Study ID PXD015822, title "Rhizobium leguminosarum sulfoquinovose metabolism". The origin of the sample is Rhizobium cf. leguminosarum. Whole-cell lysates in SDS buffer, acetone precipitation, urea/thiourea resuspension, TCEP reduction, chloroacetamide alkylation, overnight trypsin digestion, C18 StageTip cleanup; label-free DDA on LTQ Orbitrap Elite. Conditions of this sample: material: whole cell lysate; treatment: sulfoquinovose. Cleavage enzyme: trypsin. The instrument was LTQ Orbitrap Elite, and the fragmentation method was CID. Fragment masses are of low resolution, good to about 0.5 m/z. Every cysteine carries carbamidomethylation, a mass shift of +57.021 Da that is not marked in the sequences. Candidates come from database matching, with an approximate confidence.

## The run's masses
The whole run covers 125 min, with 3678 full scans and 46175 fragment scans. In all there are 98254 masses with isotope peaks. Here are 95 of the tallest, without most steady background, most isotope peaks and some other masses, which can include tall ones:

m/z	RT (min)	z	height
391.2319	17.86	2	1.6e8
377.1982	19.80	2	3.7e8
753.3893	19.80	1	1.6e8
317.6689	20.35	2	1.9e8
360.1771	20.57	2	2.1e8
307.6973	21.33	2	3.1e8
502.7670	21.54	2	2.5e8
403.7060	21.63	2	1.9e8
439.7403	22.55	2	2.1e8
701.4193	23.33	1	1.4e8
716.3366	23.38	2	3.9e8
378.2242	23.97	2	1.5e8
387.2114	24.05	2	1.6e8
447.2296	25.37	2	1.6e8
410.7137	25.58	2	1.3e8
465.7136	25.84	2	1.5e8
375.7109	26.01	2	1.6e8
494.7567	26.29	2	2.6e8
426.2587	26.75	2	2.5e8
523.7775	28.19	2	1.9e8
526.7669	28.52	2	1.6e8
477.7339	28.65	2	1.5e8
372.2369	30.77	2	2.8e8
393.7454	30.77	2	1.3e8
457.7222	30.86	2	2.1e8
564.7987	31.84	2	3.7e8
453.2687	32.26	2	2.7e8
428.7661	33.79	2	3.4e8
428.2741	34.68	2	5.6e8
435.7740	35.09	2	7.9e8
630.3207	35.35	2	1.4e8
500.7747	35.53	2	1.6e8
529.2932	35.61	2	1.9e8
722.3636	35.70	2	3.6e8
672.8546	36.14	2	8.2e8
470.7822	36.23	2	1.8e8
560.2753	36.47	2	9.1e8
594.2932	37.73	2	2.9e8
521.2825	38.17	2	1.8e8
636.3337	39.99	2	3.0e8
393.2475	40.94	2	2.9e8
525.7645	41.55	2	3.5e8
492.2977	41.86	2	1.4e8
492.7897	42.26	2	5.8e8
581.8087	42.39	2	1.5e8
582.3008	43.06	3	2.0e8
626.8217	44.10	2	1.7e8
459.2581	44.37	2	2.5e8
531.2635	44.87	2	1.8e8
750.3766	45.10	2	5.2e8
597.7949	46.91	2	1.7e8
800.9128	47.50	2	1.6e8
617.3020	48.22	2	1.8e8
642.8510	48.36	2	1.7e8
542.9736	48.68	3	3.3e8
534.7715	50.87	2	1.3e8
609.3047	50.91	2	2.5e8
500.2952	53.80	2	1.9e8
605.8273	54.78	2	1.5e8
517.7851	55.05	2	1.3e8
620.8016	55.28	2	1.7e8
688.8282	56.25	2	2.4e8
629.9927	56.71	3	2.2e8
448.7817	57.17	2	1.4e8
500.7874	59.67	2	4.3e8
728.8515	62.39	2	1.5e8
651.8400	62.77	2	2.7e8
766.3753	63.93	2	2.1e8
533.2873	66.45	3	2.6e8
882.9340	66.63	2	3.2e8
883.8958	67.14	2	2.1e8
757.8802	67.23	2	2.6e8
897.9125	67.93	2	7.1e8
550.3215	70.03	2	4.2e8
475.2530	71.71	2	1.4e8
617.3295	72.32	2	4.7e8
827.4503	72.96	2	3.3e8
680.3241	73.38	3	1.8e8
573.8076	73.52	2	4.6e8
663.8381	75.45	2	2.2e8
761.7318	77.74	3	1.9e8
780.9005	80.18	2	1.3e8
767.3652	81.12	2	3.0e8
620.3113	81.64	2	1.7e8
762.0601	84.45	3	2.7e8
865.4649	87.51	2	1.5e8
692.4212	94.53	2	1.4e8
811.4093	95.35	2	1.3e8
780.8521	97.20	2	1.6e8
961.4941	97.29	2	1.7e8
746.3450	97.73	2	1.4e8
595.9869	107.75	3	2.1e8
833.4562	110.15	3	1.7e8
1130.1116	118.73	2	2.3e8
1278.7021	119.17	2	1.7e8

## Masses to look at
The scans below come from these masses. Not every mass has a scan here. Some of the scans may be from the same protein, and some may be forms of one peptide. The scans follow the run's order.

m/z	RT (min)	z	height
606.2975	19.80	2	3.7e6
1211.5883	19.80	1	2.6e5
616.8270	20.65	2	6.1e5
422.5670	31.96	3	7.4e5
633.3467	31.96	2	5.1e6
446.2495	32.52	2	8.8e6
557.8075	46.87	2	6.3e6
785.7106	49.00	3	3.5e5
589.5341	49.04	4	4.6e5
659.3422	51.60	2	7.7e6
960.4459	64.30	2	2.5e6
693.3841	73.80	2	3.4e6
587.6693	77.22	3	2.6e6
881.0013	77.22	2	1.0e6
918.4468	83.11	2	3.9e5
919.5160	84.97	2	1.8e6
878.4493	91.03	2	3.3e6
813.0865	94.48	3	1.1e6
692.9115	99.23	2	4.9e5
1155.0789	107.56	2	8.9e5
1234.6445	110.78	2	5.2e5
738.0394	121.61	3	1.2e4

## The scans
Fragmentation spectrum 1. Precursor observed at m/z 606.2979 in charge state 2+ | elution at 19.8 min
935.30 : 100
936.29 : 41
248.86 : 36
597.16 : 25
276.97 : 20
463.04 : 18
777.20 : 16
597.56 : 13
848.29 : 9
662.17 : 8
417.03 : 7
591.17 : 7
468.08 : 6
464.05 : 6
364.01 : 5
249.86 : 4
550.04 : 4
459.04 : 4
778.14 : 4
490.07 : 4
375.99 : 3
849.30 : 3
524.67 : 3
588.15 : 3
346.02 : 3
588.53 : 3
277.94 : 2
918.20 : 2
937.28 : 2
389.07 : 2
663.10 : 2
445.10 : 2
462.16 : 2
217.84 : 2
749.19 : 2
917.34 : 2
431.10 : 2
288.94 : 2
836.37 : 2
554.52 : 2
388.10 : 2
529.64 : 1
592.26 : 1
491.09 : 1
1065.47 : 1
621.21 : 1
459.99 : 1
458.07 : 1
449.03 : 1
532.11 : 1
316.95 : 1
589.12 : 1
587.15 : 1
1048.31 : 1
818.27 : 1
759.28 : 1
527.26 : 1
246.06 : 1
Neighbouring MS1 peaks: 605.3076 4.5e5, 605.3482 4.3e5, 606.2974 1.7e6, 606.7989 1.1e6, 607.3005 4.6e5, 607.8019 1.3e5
Fragment assignments: 935.30 y10 | 936.29 y10 13C | 248.86 a2 | 597.16 precursor-H2O++ | 276.97 b2 | 463.04 y5 | 777.20 y8 | 848.29 y9 | 662.17 y7 | 417.03 b4-H2O | 591.17 y6 | 468.08 y10++ | 464.05 y5 13C | 364.01 b3 | 550.04 b5 | 459.04 y10-H2O++ | 778.14 y8 13C | 375.99 y4 | 849.30 y9 13C | 524.67 y11++ | 346.02 b3-H2O | 918.20 y10-NH3 | 389.07 y8++ | 663.10 y7 13C | 445.10 y5-H2O | 217.84 y2 | 749.19 b7 | 592.26 y6 13C
Peptide call: YISADAQSSAAK
Confidence in the match: almost certain
Protein: D-xylose-binding periplasmic protein (xylF, A0A6P0B8Z7, Rhizobium leguminosarum)

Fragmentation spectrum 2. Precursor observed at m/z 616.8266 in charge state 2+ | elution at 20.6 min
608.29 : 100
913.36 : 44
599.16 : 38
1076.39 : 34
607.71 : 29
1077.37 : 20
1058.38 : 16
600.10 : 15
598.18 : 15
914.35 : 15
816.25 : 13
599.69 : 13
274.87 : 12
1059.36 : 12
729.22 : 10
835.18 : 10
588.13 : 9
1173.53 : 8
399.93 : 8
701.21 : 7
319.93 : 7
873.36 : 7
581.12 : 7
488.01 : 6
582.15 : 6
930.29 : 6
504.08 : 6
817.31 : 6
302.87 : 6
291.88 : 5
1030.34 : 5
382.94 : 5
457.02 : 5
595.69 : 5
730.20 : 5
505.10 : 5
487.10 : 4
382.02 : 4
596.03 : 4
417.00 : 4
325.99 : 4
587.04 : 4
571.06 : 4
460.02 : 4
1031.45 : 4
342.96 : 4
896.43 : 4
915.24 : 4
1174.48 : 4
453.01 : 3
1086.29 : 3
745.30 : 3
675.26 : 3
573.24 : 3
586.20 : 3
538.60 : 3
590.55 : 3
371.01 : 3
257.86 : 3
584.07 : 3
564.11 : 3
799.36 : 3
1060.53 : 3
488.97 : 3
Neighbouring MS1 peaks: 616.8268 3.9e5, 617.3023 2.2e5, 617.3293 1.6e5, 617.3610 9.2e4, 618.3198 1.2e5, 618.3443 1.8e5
Fragment assignments: 913.36 y9 | 599.16 b5-NH3 or y6-H2O | 1076.39 y10 | 607.71 precursor-H2O++ | 1077.37 y10 13C | 1058.38 b10 | 598.18 b5-H2O | 914.35 y9 13C | 816.25 y8 or b7 | 729.22 b6 | 588.13 a5 | 701.21 a6 | 319.93 b2 | 873.36 b8 | 488.01 b4 | 930.29 b9 | 504.08 y5 | 1030.34 a10 | 730.20 b6 13C | 487.10 y5-NH3 | 460.02 a4 | 342.96 y3-NH3 | 745.30 y7 | 538.60 y10++ | 488.97 b4 13C
Peptide call: RYPAQLSGGQR
Confidence in the match: almost certain
Protein: Sulfate ABC transporter ATP-binding protein (A4U53_00105, A0A179BVT9, Rhizobium leguminosarum)

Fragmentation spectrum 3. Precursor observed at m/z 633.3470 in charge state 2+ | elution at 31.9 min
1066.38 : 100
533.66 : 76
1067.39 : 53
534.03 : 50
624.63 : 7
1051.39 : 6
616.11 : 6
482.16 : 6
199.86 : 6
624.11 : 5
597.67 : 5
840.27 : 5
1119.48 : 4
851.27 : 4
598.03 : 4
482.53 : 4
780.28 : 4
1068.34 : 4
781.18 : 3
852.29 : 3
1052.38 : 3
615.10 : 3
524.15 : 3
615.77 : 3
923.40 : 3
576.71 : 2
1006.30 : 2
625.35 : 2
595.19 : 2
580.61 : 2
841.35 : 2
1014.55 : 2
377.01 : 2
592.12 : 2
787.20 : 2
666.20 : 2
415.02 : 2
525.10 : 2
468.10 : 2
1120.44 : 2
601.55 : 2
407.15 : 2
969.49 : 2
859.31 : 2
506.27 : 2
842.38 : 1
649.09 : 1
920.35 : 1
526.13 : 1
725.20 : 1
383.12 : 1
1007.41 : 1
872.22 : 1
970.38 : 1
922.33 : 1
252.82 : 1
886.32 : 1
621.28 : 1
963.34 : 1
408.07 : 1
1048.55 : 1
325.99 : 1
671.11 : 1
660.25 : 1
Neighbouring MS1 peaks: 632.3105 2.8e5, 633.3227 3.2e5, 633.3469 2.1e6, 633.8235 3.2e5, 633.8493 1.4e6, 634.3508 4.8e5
Fragment assignments: 1066.38 y9 | 533.66 y9++ | 1067.39 y9 13C | 199.86 b2 | 597.67 y10++ | 840.27 y7 | 1119.48 b10 | 1006.30 b9 | 1120.44 b10 13C | 1007.41 b9 13C
Peptide call: AKPEGNYVFIK
Confidence in the match: almost certain
Protein: D-xylose-binding periplasmic protein (xylF, A0A6P0B8Z7, Rhizobium leguminosarum)

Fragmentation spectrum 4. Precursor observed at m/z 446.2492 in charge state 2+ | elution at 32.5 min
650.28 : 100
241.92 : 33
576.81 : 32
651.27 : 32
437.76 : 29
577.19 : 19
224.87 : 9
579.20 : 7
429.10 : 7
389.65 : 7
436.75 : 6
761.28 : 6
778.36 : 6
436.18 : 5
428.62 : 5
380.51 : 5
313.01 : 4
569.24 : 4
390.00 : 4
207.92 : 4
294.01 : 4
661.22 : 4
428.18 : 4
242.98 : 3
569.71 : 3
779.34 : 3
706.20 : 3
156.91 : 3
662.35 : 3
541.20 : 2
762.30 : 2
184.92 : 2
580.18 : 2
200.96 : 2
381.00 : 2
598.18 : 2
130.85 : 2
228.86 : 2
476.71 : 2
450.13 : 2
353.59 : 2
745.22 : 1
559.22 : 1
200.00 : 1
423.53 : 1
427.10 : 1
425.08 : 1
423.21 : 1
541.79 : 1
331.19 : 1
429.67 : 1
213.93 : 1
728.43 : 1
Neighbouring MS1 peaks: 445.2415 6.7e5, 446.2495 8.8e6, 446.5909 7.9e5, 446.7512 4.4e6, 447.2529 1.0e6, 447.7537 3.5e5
Fragment assignments: 650.28 y6 | 241.92 b2 | 651.27 y6 13C | 224.87 b2-NH3 | 579.20 y5 | 389.65 y7++ | 761.28 y7-NH3 | 778.36 y7 | 313.01 b3 | 294.01 y2 | 779.34 y7 13C | 762.30 y7-NH3 13C
Peptide call: LQAEGVFK
Confidence in the match: highly likely
Protein: D-xylose-binding periplasmic protein (xylF, A0A6P0B8Z7, Rhizobium leguminosarum)

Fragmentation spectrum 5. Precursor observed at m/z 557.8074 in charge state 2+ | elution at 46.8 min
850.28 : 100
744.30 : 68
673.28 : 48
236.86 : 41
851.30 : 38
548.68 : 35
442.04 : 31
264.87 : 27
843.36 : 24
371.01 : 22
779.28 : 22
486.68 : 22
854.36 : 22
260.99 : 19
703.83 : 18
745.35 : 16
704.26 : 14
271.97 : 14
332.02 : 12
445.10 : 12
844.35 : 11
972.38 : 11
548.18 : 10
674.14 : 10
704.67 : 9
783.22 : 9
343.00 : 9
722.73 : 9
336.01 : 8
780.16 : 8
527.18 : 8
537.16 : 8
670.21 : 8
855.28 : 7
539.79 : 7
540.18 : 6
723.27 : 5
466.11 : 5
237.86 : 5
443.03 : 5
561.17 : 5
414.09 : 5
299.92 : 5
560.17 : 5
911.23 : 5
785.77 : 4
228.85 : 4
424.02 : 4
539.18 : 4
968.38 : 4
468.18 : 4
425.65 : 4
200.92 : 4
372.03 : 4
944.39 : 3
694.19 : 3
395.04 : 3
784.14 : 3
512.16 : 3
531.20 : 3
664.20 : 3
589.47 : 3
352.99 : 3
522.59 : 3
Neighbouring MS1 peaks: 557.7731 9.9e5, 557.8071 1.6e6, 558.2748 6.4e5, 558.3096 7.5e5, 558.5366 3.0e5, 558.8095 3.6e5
Fragment assignments: 744.30 y8 | 673.28 y7 | 548.68 precursor-H2O++ | 442.04 b5 | 843.36 y9 | 371.01 b4 | 486.68 y10++ | 854.36 b9 | 260.99 y3 | 745.35 y8 13C | 271.97 b3 | 332.02 y4 | 445.10 y5 | 844.35 y9 13C | 972.38 y10 | 674.14 y7 13C | 783.22 b8 | 343.00 a4 | 527.18 a6 | 537.16 b6-H2O | 670.21 b7 | 855.28 b9 13C | 443.03 b5 13C | 414.09 a5 | 560.17 y6 | 911.23 b10 | 424.02 b5-H2O | 968.38 b11 | 372.03 b4 13C | 784.14 b8 13C | 352.99 b4-H2O
Peptide call: AAEVALDLAGGK
Confidence in the match: almost certain
Protein: D-xylose-binding periplasmic protein (xylF, A0A6P0B8Z7, Rhizobium leguminosarum)

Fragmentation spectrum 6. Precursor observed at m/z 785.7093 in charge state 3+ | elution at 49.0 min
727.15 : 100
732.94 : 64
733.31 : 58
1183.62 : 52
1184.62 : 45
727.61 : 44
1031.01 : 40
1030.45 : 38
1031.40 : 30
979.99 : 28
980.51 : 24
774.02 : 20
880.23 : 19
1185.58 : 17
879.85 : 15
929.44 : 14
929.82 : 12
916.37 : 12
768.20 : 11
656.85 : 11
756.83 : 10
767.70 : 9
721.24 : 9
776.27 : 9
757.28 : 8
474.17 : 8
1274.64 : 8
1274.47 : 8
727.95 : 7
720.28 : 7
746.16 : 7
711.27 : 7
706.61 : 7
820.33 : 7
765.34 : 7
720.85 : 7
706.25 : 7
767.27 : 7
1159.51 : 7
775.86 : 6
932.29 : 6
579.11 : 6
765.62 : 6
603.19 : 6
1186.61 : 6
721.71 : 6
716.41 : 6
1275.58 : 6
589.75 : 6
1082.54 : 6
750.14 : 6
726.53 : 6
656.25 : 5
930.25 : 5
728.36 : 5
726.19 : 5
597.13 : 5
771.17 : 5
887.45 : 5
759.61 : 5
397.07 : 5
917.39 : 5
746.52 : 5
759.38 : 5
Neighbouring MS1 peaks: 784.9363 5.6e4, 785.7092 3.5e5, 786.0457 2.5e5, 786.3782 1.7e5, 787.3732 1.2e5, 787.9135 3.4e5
Fragment assignments: 732.94 y19+++ | 727.61 b20+++ | 1030.45 y18++ | 979.99 y17++ | 880.23 y15++ | 929.44 y16++ | 916.37 y8 | 756.83 y13++ | 776.27 b14-NH3++ or b14-H2O++ | 474.17 y4 | 1274.64 y11 | 720.28 b13++ | 820.33 b15++ | 706.25 y12++ | 1159.51 y10 | 603.19 y5 | 716.41 y6 | 1275.58 y11 13C | 726.19 b7-H2O | 597.13 b6 | 397.07 b4 | 917.39 y8 13C
Peptide call: TGHTTVFVTHDQDEALELADR
Confidence in the match: almost certain
Protein: Sulfate ABC transporter ATP-binding protein (A4U53_00105, A0A179BVT9, Rhizobium leguminosarum)

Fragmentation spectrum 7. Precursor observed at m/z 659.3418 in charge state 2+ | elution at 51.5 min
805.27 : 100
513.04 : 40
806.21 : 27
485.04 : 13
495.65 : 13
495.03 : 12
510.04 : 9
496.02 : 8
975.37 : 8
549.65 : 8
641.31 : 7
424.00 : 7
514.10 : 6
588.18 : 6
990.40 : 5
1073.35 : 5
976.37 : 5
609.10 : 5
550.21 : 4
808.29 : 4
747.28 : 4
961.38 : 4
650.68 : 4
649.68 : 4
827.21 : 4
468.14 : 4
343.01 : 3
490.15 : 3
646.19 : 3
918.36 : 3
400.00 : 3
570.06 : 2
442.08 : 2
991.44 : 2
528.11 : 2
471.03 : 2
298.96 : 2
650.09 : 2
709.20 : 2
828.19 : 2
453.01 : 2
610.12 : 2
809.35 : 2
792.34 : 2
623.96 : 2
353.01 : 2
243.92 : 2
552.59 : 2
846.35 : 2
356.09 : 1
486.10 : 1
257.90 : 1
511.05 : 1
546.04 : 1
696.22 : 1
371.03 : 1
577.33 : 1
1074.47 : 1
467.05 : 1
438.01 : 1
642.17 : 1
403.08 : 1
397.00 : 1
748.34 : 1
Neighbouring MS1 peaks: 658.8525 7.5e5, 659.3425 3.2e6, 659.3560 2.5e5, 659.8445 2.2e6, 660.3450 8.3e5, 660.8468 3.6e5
Fragment assignments: 805.27 y7 | 513.04 b6 | 806.21 y7 13C | 485.04 a6 | 495.03 b6-H2O | 510.04 y4 | 975.37 y9 | 514.10 b6 13C | 588.18 y11++ | 976.37 y9 13C | 609.10 y5 | 808.29 b9 | 343.01 b4 | 918.36 y8 | 400.00 b5 | 709.20 b8 | 809.35 b9 13C | 511.05 y4 13C
Peptide call: AAAEGIPVVGYDR
Confidence in the match: almost certain
Protein: D-xylose-binding periplasmic protein (xylF, A0A6P0B8Z7, Rhizobium leguminosarum)

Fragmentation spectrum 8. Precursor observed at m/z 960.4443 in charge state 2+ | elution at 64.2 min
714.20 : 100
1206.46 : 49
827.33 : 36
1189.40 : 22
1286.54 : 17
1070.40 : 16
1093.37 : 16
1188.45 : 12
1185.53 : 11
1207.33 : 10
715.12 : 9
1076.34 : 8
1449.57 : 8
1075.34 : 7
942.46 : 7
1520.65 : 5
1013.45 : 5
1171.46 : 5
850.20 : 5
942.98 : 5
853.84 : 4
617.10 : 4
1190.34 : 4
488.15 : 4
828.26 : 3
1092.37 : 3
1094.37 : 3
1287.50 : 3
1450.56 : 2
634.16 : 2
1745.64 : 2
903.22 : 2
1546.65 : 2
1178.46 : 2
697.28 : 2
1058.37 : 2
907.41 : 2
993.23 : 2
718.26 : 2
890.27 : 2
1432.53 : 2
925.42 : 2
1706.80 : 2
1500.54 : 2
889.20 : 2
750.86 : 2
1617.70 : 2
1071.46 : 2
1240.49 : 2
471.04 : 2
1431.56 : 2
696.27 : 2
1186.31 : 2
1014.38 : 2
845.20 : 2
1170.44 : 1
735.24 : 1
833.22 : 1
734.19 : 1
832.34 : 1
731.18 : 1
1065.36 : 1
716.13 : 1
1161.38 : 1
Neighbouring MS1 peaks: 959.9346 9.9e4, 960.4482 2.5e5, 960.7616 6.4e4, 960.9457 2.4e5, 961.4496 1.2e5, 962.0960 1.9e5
Fragment assignments: 714.20 y6 | 1206.46 b11 | 827.33 y7 | 1189.40 b11-NH3 | 1286.54 y11 | 1070.40 y9 | 1093.37 b10 | 1188.45 b11-H2O | 1185.53 y10 | 1207.33 b11 13C | 715.12 y6 13C | 1076.34 b10-NH3 | 1449.57 y12 | 1075.34 b10-H2O | 1520.65 y13 | 1013.45 y8 | 850.20 b8 | 853.84 y15++ | 1190.34 b11-NH3 13C | 488.15 y4 | 828.26 y7 13C | 1094.37 b10 13C | 1287.50 y11 13C | 1450.56 y12 13C | 634.16 b6 | 1745.64 b16 | 1546.65 b14 | 1178.46 a11 | 697.28 y6-NH3 | 907.41 b9 | 718.26 b7-NH3 | 890.27 b9-NH3 | 1071.46 y9 13C | 1431.56 y12-H2O | 1014.38 y8 13C | 735.24 b7
Peptide call: NVGEAYTDGWLPENAQR
Confidence in the match: almost certain
Protein: D-xylose-binding periplasmic protein (xylF, A0A6P0B8Z7, Rhizobium leguminosarum)

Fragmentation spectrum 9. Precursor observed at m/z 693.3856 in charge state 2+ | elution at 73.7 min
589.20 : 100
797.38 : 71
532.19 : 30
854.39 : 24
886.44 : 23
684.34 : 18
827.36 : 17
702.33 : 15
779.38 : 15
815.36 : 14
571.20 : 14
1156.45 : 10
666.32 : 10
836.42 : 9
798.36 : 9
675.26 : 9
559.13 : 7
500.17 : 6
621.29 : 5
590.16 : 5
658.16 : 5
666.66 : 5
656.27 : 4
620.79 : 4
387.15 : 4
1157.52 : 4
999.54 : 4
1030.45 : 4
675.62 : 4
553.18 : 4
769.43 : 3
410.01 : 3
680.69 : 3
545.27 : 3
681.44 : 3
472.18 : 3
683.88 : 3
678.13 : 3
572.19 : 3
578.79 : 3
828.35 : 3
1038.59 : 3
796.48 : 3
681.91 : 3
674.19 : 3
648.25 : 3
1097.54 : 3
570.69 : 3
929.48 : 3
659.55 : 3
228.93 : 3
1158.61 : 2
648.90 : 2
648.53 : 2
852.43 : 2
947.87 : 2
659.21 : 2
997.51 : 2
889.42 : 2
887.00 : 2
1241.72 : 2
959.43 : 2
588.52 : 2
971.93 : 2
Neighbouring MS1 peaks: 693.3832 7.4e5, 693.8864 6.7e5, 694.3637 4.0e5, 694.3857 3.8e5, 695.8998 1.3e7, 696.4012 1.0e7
Fragment assignments: 589.20 y7 | 797.38 b8 | 532.19 y6 | 854.39 b9 | 886.44 y10 | 702.33 y8 | 779.38 b8-H2O | 815.36 y9 | 571.20 b6 | 666.32 b7-H2O | 836.42 b9-H2O | 500.17 b5 | 621.29 y13++ | 590.16 y7 13C | 656.27 a7 | 387.15 b4 | 999.54 y11 | 553.18 b6-H2O | 769.43 a8 | 472.18 a5 | 1038.59 b11 | 1241.72 y13
Peptide call: SGELIALLGPSGSGK
Confidence in the match: almost certain
Protein: Sulfate ABC transporter ATP-binding protein (A4U53_00105, A0A179BVT9, Rhizobium leguminosarum)

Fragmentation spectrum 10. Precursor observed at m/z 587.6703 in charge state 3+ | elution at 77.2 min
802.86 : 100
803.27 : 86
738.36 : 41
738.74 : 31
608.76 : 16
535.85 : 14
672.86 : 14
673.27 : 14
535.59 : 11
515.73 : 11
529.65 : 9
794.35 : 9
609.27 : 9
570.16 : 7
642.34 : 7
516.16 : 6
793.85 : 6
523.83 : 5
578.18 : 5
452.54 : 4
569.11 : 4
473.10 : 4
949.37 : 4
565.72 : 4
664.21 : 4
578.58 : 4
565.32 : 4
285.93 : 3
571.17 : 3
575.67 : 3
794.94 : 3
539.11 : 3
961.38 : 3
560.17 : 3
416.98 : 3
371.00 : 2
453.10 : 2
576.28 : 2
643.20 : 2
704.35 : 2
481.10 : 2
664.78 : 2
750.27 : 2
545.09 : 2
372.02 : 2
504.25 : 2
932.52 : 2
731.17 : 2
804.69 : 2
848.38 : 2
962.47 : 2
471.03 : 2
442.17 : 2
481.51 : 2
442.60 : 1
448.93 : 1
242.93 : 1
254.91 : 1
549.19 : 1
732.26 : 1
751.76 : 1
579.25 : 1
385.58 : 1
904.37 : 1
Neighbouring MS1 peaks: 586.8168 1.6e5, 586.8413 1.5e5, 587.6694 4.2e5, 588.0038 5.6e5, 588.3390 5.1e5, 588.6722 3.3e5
Fragment assignments: 802.86 y14++ | 738.36 y13++ | 608.76 b11++ or y11++ | 535.85 y14+++ | 672.86 y12++ | 515.73 y9++ | 794.35 y14-H2O++ or y14-NH3++ | 642.34 y6 | 565.32 y10++ | 643.20 y6 13C
Peptide call: GVEMQSVFLKPLAITK
Confidence in the match: almost certain
Protein: D-xylose-binding periplasmic protein (xylF, A0A6P0B8Z7, Rhizobium leguminosarum)

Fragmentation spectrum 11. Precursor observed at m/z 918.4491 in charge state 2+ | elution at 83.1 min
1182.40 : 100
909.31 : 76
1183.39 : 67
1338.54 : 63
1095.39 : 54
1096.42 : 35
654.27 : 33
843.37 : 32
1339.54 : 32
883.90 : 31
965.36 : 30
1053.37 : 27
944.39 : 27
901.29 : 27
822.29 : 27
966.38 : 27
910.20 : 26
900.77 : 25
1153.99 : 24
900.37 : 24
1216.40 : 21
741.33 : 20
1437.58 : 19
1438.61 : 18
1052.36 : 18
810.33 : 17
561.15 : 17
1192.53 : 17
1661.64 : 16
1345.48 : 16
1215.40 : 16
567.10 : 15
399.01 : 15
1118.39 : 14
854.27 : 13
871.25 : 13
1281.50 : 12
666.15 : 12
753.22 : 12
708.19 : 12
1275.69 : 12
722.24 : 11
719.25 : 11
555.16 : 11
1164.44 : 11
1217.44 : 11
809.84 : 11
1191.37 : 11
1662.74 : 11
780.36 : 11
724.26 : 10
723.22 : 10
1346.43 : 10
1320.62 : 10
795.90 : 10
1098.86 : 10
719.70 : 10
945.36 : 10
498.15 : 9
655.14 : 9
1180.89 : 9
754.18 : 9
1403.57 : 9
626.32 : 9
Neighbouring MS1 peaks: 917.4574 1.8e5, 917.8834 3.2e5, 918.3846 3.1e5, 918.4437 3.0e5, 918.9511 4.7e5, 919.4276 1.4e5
Fragment assignments: 1182.40 y9 | 1183.39 y9 13C | 1338.54 y11 | 1095.39 y8 | 1096.42 y8 13C | 654.27 b7 | 1339.54 y11 13C | 822.29 y6 | 741.33 b8 | 1437.58 y12 | 1438.61 y12 13C | 561.15 y4 | 1661.64 b15 | 399.01 b4 | 1281.50 y10 | 708.19 y5 | 1275.69 b12 | 719.25 y12++ | 555.16 b6 | 1164.44 y9-H2O | 1662.74 b15 13C | 498.15 b5 | 655.14 b7 13C | 1403.57 b13 | 626.32 a7
Peptide call: ADLVVGVSWSNFQEER
Confidence in the match: almost certain
Protein: D-xylose-binding periplasmic protein (xylF, A0A6P0B8Z7, Rhizobium leguminosarum)

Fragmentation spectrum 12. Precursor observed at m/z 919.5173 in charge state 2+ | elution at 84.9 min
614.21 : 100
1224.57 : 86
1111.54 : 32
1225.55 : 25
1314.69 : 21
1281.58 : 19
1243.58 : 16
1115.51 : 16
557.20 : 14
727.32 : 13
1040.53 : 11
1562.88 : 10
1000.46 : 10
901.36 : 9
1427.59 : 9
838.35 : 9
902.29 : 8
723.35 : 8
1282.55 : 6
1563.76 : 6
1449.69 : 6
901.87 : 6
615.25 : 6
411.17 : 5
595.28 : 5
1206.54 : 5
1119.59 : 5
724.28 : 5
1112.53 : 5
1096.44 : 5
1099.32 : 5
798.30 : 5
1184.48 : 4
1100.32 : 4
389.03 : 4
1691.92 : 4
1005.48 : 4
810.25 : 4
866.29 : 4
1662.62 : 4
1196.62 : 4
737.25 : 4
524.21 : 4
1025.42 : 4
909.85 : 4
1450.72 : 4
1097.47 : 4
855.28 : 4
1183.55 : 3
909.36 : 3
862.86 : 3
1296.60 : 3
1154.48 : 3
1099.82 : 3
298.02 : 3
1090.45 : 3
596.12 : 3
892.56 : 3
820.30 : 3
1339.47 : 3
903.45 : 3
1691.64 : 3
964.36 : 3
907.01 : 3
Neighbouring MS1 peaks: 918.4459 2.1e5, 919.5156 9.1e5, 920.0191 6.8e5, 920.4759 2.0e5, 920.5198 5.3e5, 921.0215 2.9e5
Fragment assignments: 614.21 y6 | 1224.57 b12 | 1111.54 b11 | 1225.55 b12 13C | 1314.69 y13 | 1281.58 b13 | 1243.58 y12 | 1115.51 y11 | 557.20 y5 | 727.32 y7 | 1040.53 b10 | 1562.88 b16 | 1000.46 y10 | 1427.59 y14 | 838.35 b8 | 723.35 b7 | 1282.55 b13 13C | 1563.76 b16 13C | 1449.69 b15 | 615.25 y6 13C | 411.17 b4 | 595.28 b6 | 1206.54 b12-H2O | 1112.53 b11 13C | 798.30 y8 | 389.03 y3 | 1691.92 b17 | 1196.62 a12 | 524.21 b5 | 1450.72 b15 13C | 1296.60 y13-H2O | 298.02 b3 | 820.30 b8-H2O
Peptide call: ALIILAQDSDAIGPAIEK
Confidence in the match: almost certain
Protein: D-xylose-binding periplasmic protein (xylF, A0A6P0B8Z7, Rhizobium leguminosarum)

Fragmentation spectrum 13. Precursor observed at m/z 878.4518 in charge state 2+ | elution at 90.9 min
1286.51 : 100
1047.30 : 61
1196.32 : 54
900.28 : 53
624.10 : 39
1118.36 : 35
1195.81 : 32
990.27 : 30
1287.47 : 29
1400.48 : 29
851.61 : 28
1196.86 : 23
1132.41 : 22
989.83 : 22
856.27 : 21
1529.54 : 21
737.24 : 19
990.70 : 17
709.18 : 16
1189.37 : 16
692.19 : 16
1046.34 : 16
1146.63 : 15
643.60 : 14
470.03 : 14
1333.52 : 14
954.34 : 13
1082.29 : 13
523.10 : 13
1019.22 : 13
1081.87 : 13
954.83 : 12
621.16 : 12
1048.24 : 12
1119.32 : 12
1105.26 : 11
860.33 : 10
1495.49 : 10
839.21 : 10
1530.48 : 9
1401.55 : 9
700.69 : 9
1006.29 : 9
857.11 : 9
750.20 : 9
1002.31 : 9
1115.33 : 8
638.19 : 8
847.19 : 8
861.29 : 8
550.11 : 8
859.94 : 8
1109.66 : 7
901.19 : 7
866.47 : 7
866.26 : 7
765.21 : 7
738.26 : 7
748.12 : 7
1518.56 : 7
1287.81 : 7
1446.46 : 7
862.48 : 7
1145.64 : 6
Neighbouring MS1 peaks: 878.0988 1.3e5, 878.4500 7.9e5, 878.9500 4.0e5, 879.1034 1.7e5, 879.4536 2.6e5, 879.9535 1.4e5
Fragment assignments: 1286.51 y11 | 1047.30 y8 | 900.28 y7 | 624.10 y5 | 1118.36 y9 | 1287.47 y11 13C | 1400.48 y12 | 1132.41 b10 | 856.27 b8 | 1529.54 y13 | 737.24 y6 | 709.18 b7 | 1189.37 y10 | 692.19 b7-NH3 | 643.60 y11++ | 470.03 b4 | 523.10 y4 | 1019.22 b9 | 621.16 b6-NH3 | 1048.24 y8 13C | 1119.32 y9 13C | 1495.49 b13 | 839.21 b8-NH3 | 1530.48 y13 13C | 1401.55 y12 13C | 700.69 y12++ | 857.11 b8 13C | 1002.31 b9-NH3 | 1115.33 b10-NH3 | 638.19 b6 | 550.11 b5-NH3 | 901.19 y7 13C | 765.21 y13++ | 738.26 y6 13C
Peptide call: LIENPAAFYITFDNK
Confidence in the match: almost certain
Protein: D-xylose-binding periplasmic protein (xylF, A0A6P0B8Z7, Rhizobium leguminosarum)

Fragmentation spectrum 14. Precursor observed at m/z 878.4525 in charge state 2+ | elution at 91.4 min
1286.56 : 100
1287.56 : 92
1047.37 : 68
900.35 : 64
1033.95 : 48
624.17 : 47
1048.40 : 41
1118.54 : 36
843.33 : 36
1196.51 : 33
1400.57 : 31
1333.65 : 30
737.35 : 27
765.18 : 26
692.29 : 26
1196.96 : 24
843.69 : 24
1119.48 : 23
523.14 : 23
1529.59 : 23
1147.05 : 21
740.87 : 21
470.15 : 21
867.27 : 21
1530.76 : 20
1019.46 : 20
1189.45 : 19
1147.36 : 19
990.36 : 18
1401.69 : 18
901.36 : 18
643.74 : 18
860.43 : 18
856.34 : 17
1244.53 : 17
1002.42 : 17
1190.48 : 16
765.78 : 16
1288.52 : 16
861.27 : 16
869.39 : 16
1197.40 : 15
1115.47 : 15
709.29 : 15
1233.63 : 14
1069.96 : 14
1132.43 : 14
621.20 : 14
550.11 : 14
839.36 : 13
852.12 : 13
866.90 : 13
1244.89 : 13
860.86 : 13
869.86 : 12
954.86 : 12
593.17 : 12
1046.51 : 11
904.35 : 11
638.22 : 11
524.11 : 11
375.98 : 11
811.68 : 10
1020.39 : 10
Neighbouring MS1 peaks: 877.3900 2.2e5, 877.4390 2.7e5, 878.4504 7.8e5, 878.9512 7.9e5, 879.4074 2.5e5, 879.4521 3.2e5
The same precursor as scan 13. Shared peaks include scan 13's y7, y8, y9, y10, y11, y11++, y12 and y13.
Fragment assignments: 1286.56 y11 | 1287.56 y11 13C | 1047.37 y8 | 900.35 y7 | 624.17 y5 | 1048.40 y8 13C | 1118.54 y9 | 1400.57 y12 | 737.35 y6 | 692.29 b7-NH3 | 1119.48 y9 13C | 523.14 y4 | 1529.59 y13 | 470.15 b4 | 1530.76 y13 13C | 1019.46 b9 | 1189.45 y10 | 1401.69 y12 13C | 901.36 y7 13C | 643.74 y11++ | 856.34 b8 | 1002.42 b9-NH3 | 1190.48 y10 13C | 869.39 precursor-H2O++ | 1115.47 b10-NH3 | 709.29 b7 | 1233.63 b11 | 1132.43 b10 | 621.20 b6-NH3 | 550.11 b5-NH3 | 839.36 b8-NH3 | 638.22 b6 | 524.11 y4 13C | 375.98 y3 | 1020.39 b9 13C
Peptide call: LIENPAAFYITFDNK
Confidence in the match: almost certain
Protein: D-xylose-binding periplasmic protein (xylF, A0A6P0B8Z7, Rhizobium leguminosarum)

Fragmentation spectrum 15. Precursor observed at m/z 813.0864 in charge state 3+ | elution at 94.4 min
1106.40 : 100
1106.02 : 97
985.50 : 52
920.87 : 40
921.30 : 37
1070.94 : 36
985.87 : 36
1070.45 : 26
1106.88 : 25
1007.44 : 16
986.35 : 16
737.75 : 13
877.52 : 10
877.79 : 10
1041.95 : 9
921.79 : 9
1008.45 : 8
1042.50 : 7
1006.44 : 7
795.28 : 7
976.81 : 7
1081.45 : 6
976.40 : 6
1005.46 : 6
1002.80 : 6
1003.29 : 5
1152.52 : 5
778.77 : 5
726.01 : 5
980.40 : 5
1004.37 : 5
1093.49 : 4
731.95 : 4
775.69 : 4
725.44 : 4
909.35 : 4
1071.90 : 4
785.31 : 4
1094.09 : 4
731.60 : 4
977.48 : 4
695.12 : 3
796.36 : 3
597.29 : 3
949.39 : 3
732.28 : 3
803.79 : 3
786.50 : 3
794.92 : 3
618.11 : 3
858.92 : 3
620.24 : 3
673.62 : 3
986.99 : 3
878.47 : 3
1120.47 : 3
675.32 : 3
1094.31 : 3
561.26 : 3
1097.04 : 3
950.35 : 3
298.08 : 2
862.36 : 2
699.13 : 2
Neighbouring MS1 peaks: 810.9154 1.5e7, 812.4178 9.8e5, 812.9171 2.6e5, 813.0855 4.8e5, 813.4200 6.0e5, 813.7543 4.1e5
Fragment assignments: 1106.40 y21++ | 985.50 y18++ | 920.87 y17++ | 1070.94 y20++ | 737.75 y21+++ | 877.52 y16++ | 1041.95 y19++ | 597.29 b6 | 298.08 b3
Peptide call: LIAGLESPTEGLIFFGDEDASKK
Confidence in the match: highly likely
Protein: Sulfate ABC transporter ATP-binding protein (A4U53_00105, A0A179BVT9, Rhizobium leguminosarum)

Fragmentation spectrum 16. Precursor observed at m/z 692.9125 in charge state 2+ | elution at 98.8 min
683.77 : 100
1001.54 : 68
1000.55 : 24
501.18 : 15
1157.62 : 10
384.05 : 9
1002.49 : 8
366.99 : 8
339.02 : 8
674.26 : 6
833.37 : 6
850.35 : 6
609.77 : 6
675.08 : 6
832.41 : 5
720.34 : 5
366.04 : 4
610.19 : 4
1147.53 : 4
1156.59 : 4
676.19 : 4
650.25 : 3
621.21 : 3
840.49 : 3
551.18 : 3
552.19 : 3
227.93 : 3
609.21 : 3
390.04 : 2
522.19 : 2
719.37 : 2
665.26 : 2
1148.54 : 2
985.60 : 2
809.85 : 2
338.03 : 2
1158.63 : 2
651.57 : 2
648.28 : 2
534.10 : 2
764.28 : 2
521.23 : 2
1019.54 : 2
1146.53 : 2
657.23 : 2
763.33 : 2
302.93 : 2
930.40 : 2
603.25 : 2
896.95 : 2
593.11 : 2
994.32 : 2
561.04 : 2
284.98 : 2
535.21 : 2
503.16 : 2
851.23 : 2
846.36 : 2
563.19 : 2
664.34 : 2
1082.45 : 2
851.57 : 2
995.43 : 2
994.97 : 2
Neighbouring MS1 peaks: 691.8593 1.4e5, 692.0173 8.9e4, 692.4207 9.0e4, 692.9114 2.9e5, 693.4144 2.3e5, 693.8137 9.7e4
Fragment assignments: no assignments
Peptide call: unidentified

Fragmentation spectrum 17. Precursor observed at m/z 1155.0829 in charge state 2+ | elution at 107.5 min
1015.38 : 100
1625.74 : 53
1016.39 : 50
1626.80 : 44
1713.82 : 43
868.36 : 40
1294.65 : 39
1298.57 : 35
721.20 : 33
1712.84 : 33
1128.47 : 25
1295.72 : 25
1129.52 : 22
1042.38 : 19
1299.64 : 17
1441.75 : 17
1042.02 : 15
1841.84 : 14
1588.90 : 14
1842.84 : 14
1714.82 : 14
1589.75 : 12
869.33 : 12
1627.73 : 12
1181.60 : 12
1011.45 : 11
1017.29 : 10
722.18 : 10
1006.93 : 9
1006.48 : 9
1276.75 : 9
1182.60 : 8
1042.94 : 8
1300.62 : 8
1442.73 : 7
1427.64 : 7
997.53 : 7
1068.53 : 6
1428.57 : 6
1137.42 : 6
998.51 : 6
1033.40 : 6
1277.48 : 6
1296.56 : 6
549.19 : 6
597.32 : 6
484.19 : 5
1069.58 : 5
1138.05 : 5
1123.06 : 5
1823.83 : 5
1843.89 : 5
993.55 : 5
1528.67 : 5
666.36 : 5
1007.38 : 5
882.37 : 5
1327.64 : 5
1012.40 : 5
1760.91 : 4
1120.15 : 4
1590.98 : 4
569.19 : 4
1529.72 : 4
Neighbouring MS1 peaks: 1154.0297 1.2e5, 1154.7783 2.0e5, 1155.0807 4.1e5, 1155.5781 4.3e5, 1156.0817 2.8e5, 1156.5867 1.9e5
Against scan 15, the neutral mass is about 128.09 Da lighter. Shared peaks include scan 15's b6. Shifted by that mass, divided by the ion's charge: scan 15's y20++ to 1006.93 (y19++ here), y21++ to 1042.38 (y20++ here).
Fragment assignments: 1015.38 y9 | 1625.74 y15 | 1016.39 y9 13C | 1626.80 y15 13C | 1713.82 y16 13C | 868.36 y8 | 1294.65 b13 | 1298.57 y12 | 721.20 y7 | 1712.84 y16 | 1128.47 y10 | 1295.72 b13 13C | 1129.52 y10 13C | 1042.38 y20++ | 1299.64 y12 13C | 1441.75 b14 | 1841.84 y17 | 1588.90 b15 | 1842.84 y17 13C | 1589.75 b15 13C | 869.33 y8 13C | 1181.60 b12 | 1011.45 b10 | 722.18 y7 13C | 1006.93 y19++ | 1276.75 b13-H2O | 1182.60 b12 13C | 1442.73 b14 13C | 1427.64 y13 | 1068.53 b11 | 1428.57 y13 13C | 549.19 y5 | 597.32 b6 | 1069.58 b11 13C | 1823.83 y17-H2O | 993.55 b10-H2O | 1528.67 y14 | 666.36 b7-H2O | 882.37 b9 | 1012.40 b10 13C | 1760.91 b17 | 569.19 a6 | 1529.72 y14 13C
Peptide call: LIAGLESPTEGLIFFGDEDASK
Confidence in the match: almost certain
Protein: Sulfate ABC transporter ATP-binding protein (A4U53_00105, A0A179BVT9, Rhizobium leguminosarum)

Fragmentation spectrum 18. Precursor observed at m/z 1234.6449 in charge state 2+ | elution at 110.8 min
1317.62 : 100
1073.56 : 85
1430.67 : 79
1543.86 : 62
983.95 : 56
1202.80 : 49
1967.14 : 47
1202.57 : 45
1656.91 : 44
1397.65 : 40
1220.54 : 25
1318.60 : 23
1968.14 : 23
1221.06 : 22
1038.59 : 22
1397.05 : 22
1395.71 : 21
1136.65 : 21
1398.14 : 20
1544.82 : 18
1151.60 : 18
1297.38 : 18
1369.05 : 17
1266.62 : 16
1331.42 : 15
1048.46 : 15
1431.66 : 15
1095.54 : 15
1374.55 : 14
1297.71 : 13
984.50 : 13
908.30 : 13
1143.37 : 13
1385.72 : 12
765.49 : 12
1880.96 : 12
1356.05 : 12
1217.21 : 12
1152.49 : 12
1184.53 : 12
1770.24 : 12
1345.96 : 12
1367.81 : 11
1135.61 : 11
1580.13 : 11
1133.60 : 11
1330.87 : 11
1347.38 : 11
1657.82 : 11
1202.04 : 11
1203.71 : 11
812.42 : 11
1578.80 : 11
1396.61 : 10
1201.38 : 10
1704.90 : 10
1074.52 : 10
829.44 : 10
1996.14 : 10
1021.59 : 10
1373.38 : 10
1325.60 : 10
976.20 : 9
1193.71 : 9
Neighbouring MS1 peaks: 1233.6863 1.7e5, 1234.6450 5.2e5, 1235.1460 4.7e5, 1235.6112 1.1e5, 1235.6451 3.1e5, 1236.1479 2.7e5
Fragment assignments: 1317.62 y12 | 1073.56 y10 | 1430.67 y13 | 1543.86 y14 | 983.95 y18++ | 1202.80 y11 | 1967.14 y18 | 1656.91 y15 | 1318.60 y12 13C | 1968.14 y18 13C | 1038.59 b10 | 1395.71 b13 | 1544.82 y14 13C | 1151.60 b11 | 1266.62 b12 | 1048.46 y19++ | 1431.66 y13 13C | 1880.96 b18 | 1152.49 b11 13C | 1133.60 b11-H2O or y21++ | 1657.82 y15 13C | 1203.71 y11 13C | 812.42 b8 | 1396.61 b13 13C | 1074.52 y10 13C | 829.44 y8 | 1996.14 b19 | 1021.59 b10-NH3
Peptide call: AMAVEPNVLLLDEPFGALDAQVR
Confidence in the match: almost certain
Protein: Sulfate ABC transporter ATP-binding protein (A4U53_00105, A0A179BVT9, Rhizobium leguminosarum)

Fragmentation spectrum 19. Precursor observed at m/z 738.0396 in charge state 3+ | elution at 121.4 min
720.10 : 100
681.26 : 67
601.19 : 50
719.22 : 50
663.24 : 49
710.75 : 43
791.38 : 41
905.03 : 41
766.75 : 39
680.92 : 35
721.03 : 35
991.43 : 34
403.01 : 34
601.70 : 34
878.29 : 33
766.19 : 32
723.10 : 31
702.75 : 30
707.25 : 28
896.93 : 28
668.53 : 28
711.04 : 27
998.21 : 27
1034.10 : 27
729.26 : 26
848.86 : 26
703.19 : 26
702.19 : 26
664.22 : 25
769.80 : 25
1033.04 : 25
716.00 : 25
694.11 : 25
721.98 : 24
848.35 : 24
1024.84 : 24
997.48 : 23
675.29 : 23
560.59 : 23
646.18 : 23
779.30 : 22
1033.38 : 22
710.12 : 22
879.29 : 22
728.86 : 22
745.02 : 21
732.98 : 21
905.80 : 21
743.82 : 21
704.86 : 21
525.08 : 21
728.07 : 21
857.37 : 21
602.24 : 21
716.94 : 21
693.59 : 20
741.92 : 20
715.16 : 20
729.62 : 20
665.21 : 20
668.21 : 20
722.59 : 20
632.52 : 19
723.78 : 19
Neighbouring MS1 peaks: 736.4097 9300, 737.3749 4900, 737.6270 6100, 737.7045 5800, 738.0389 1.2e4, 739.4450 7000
Fragment assignments: no assignments
Peptide call: unknown

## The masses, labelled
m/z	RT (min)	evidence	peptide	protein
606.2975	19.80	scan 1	YISADAQSSAAK	xylF
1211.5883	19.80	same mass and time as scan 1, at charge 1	YISADAQSSAAK	xylF
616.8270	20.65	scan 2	RYPAQLSGGQR	Sulfate ABC transporter ATP-binding protein (A0A179BVT9)
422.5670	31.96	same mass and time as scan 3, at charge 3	AKPEGNYVFIK	xylF
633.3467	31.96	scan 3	AKPEGNYVFIK	xylF
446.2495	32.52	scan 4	LQAEGVFK	xylF
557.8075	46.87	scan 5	AAEVALDLAGGK	xylF
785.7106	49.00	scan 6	TGHTTVFVTHDQDEALELADR	Sulfate ABC transporter ATP-binding protein (A0A179BVT9)
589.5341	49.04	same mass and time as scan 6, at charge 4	TGHTTVFVTHDQDEALELADR	Sulfate ABC transporter ATP-binding protein (A0A179BVT9)
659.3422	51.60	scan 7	AAAEGIPVVGYDR	xylF
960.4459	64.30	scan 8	NVGEAYTDGWLPENAQR	xylF
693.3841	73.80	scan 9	SGELIALLGPSGSGK	Sulfate ABC transporter ATP-binding protein (A0A179BVT9)
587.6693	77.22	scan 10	GVEMQSVFLKPLAITK	xylF
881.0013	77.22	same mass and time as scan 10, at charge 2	GVEMQSVFLKPLAITK	xylF
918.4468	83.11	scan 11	ADLVVGVSWSNFQEER	xylF
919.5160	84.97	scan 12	ALIILAQDSDAIGPAIEK	xylF
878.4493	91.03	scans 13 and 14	LIENPAAFYITFDNK	xylF
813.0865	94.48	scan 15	LIAGLESPTEGLIFFGDEDASKK	Sulfate ABC transporter ATP-binding protein (A0A179BVT9)
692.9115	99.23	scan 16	unlabelled	-
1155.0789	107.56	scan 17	LIAGLESPTEGLIFFGDEDASK	Sulfate ABC transporter ATP-binding protein (A0A179BVT9)
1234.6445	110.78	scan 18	AMAVEPNVLLLDEPFGALDAQVR	Sulfate ABC transporter ATP-binding protein (A0A179BVT9)
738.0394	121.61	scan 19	unlabelled	-

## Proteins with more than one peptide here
- Scans 1, 3, 4, 5, 7, 8, 10, 11, 12, 13 and 14: 10 peptides of D-xylose-binding periplasmic protein (xylF, A0A6P0B8Z7, Rhizobium leguminosarum). These scans cover residues 24-39, 58-69, 84-129, 134-152, 182-198, 273-284 and 301-316 of its 346 residues.
- Scans 2, 6, 9, 15, 17 and 18: 6 peptides of Sulfate ABC transporter ATP-binding protein (A4U53_00105, A0A179BVT9, Rhizobium leguminosarum). These scans cover residues 27-41, 47-69, 132-142, 150-172 and 186-206 of its 346 residues.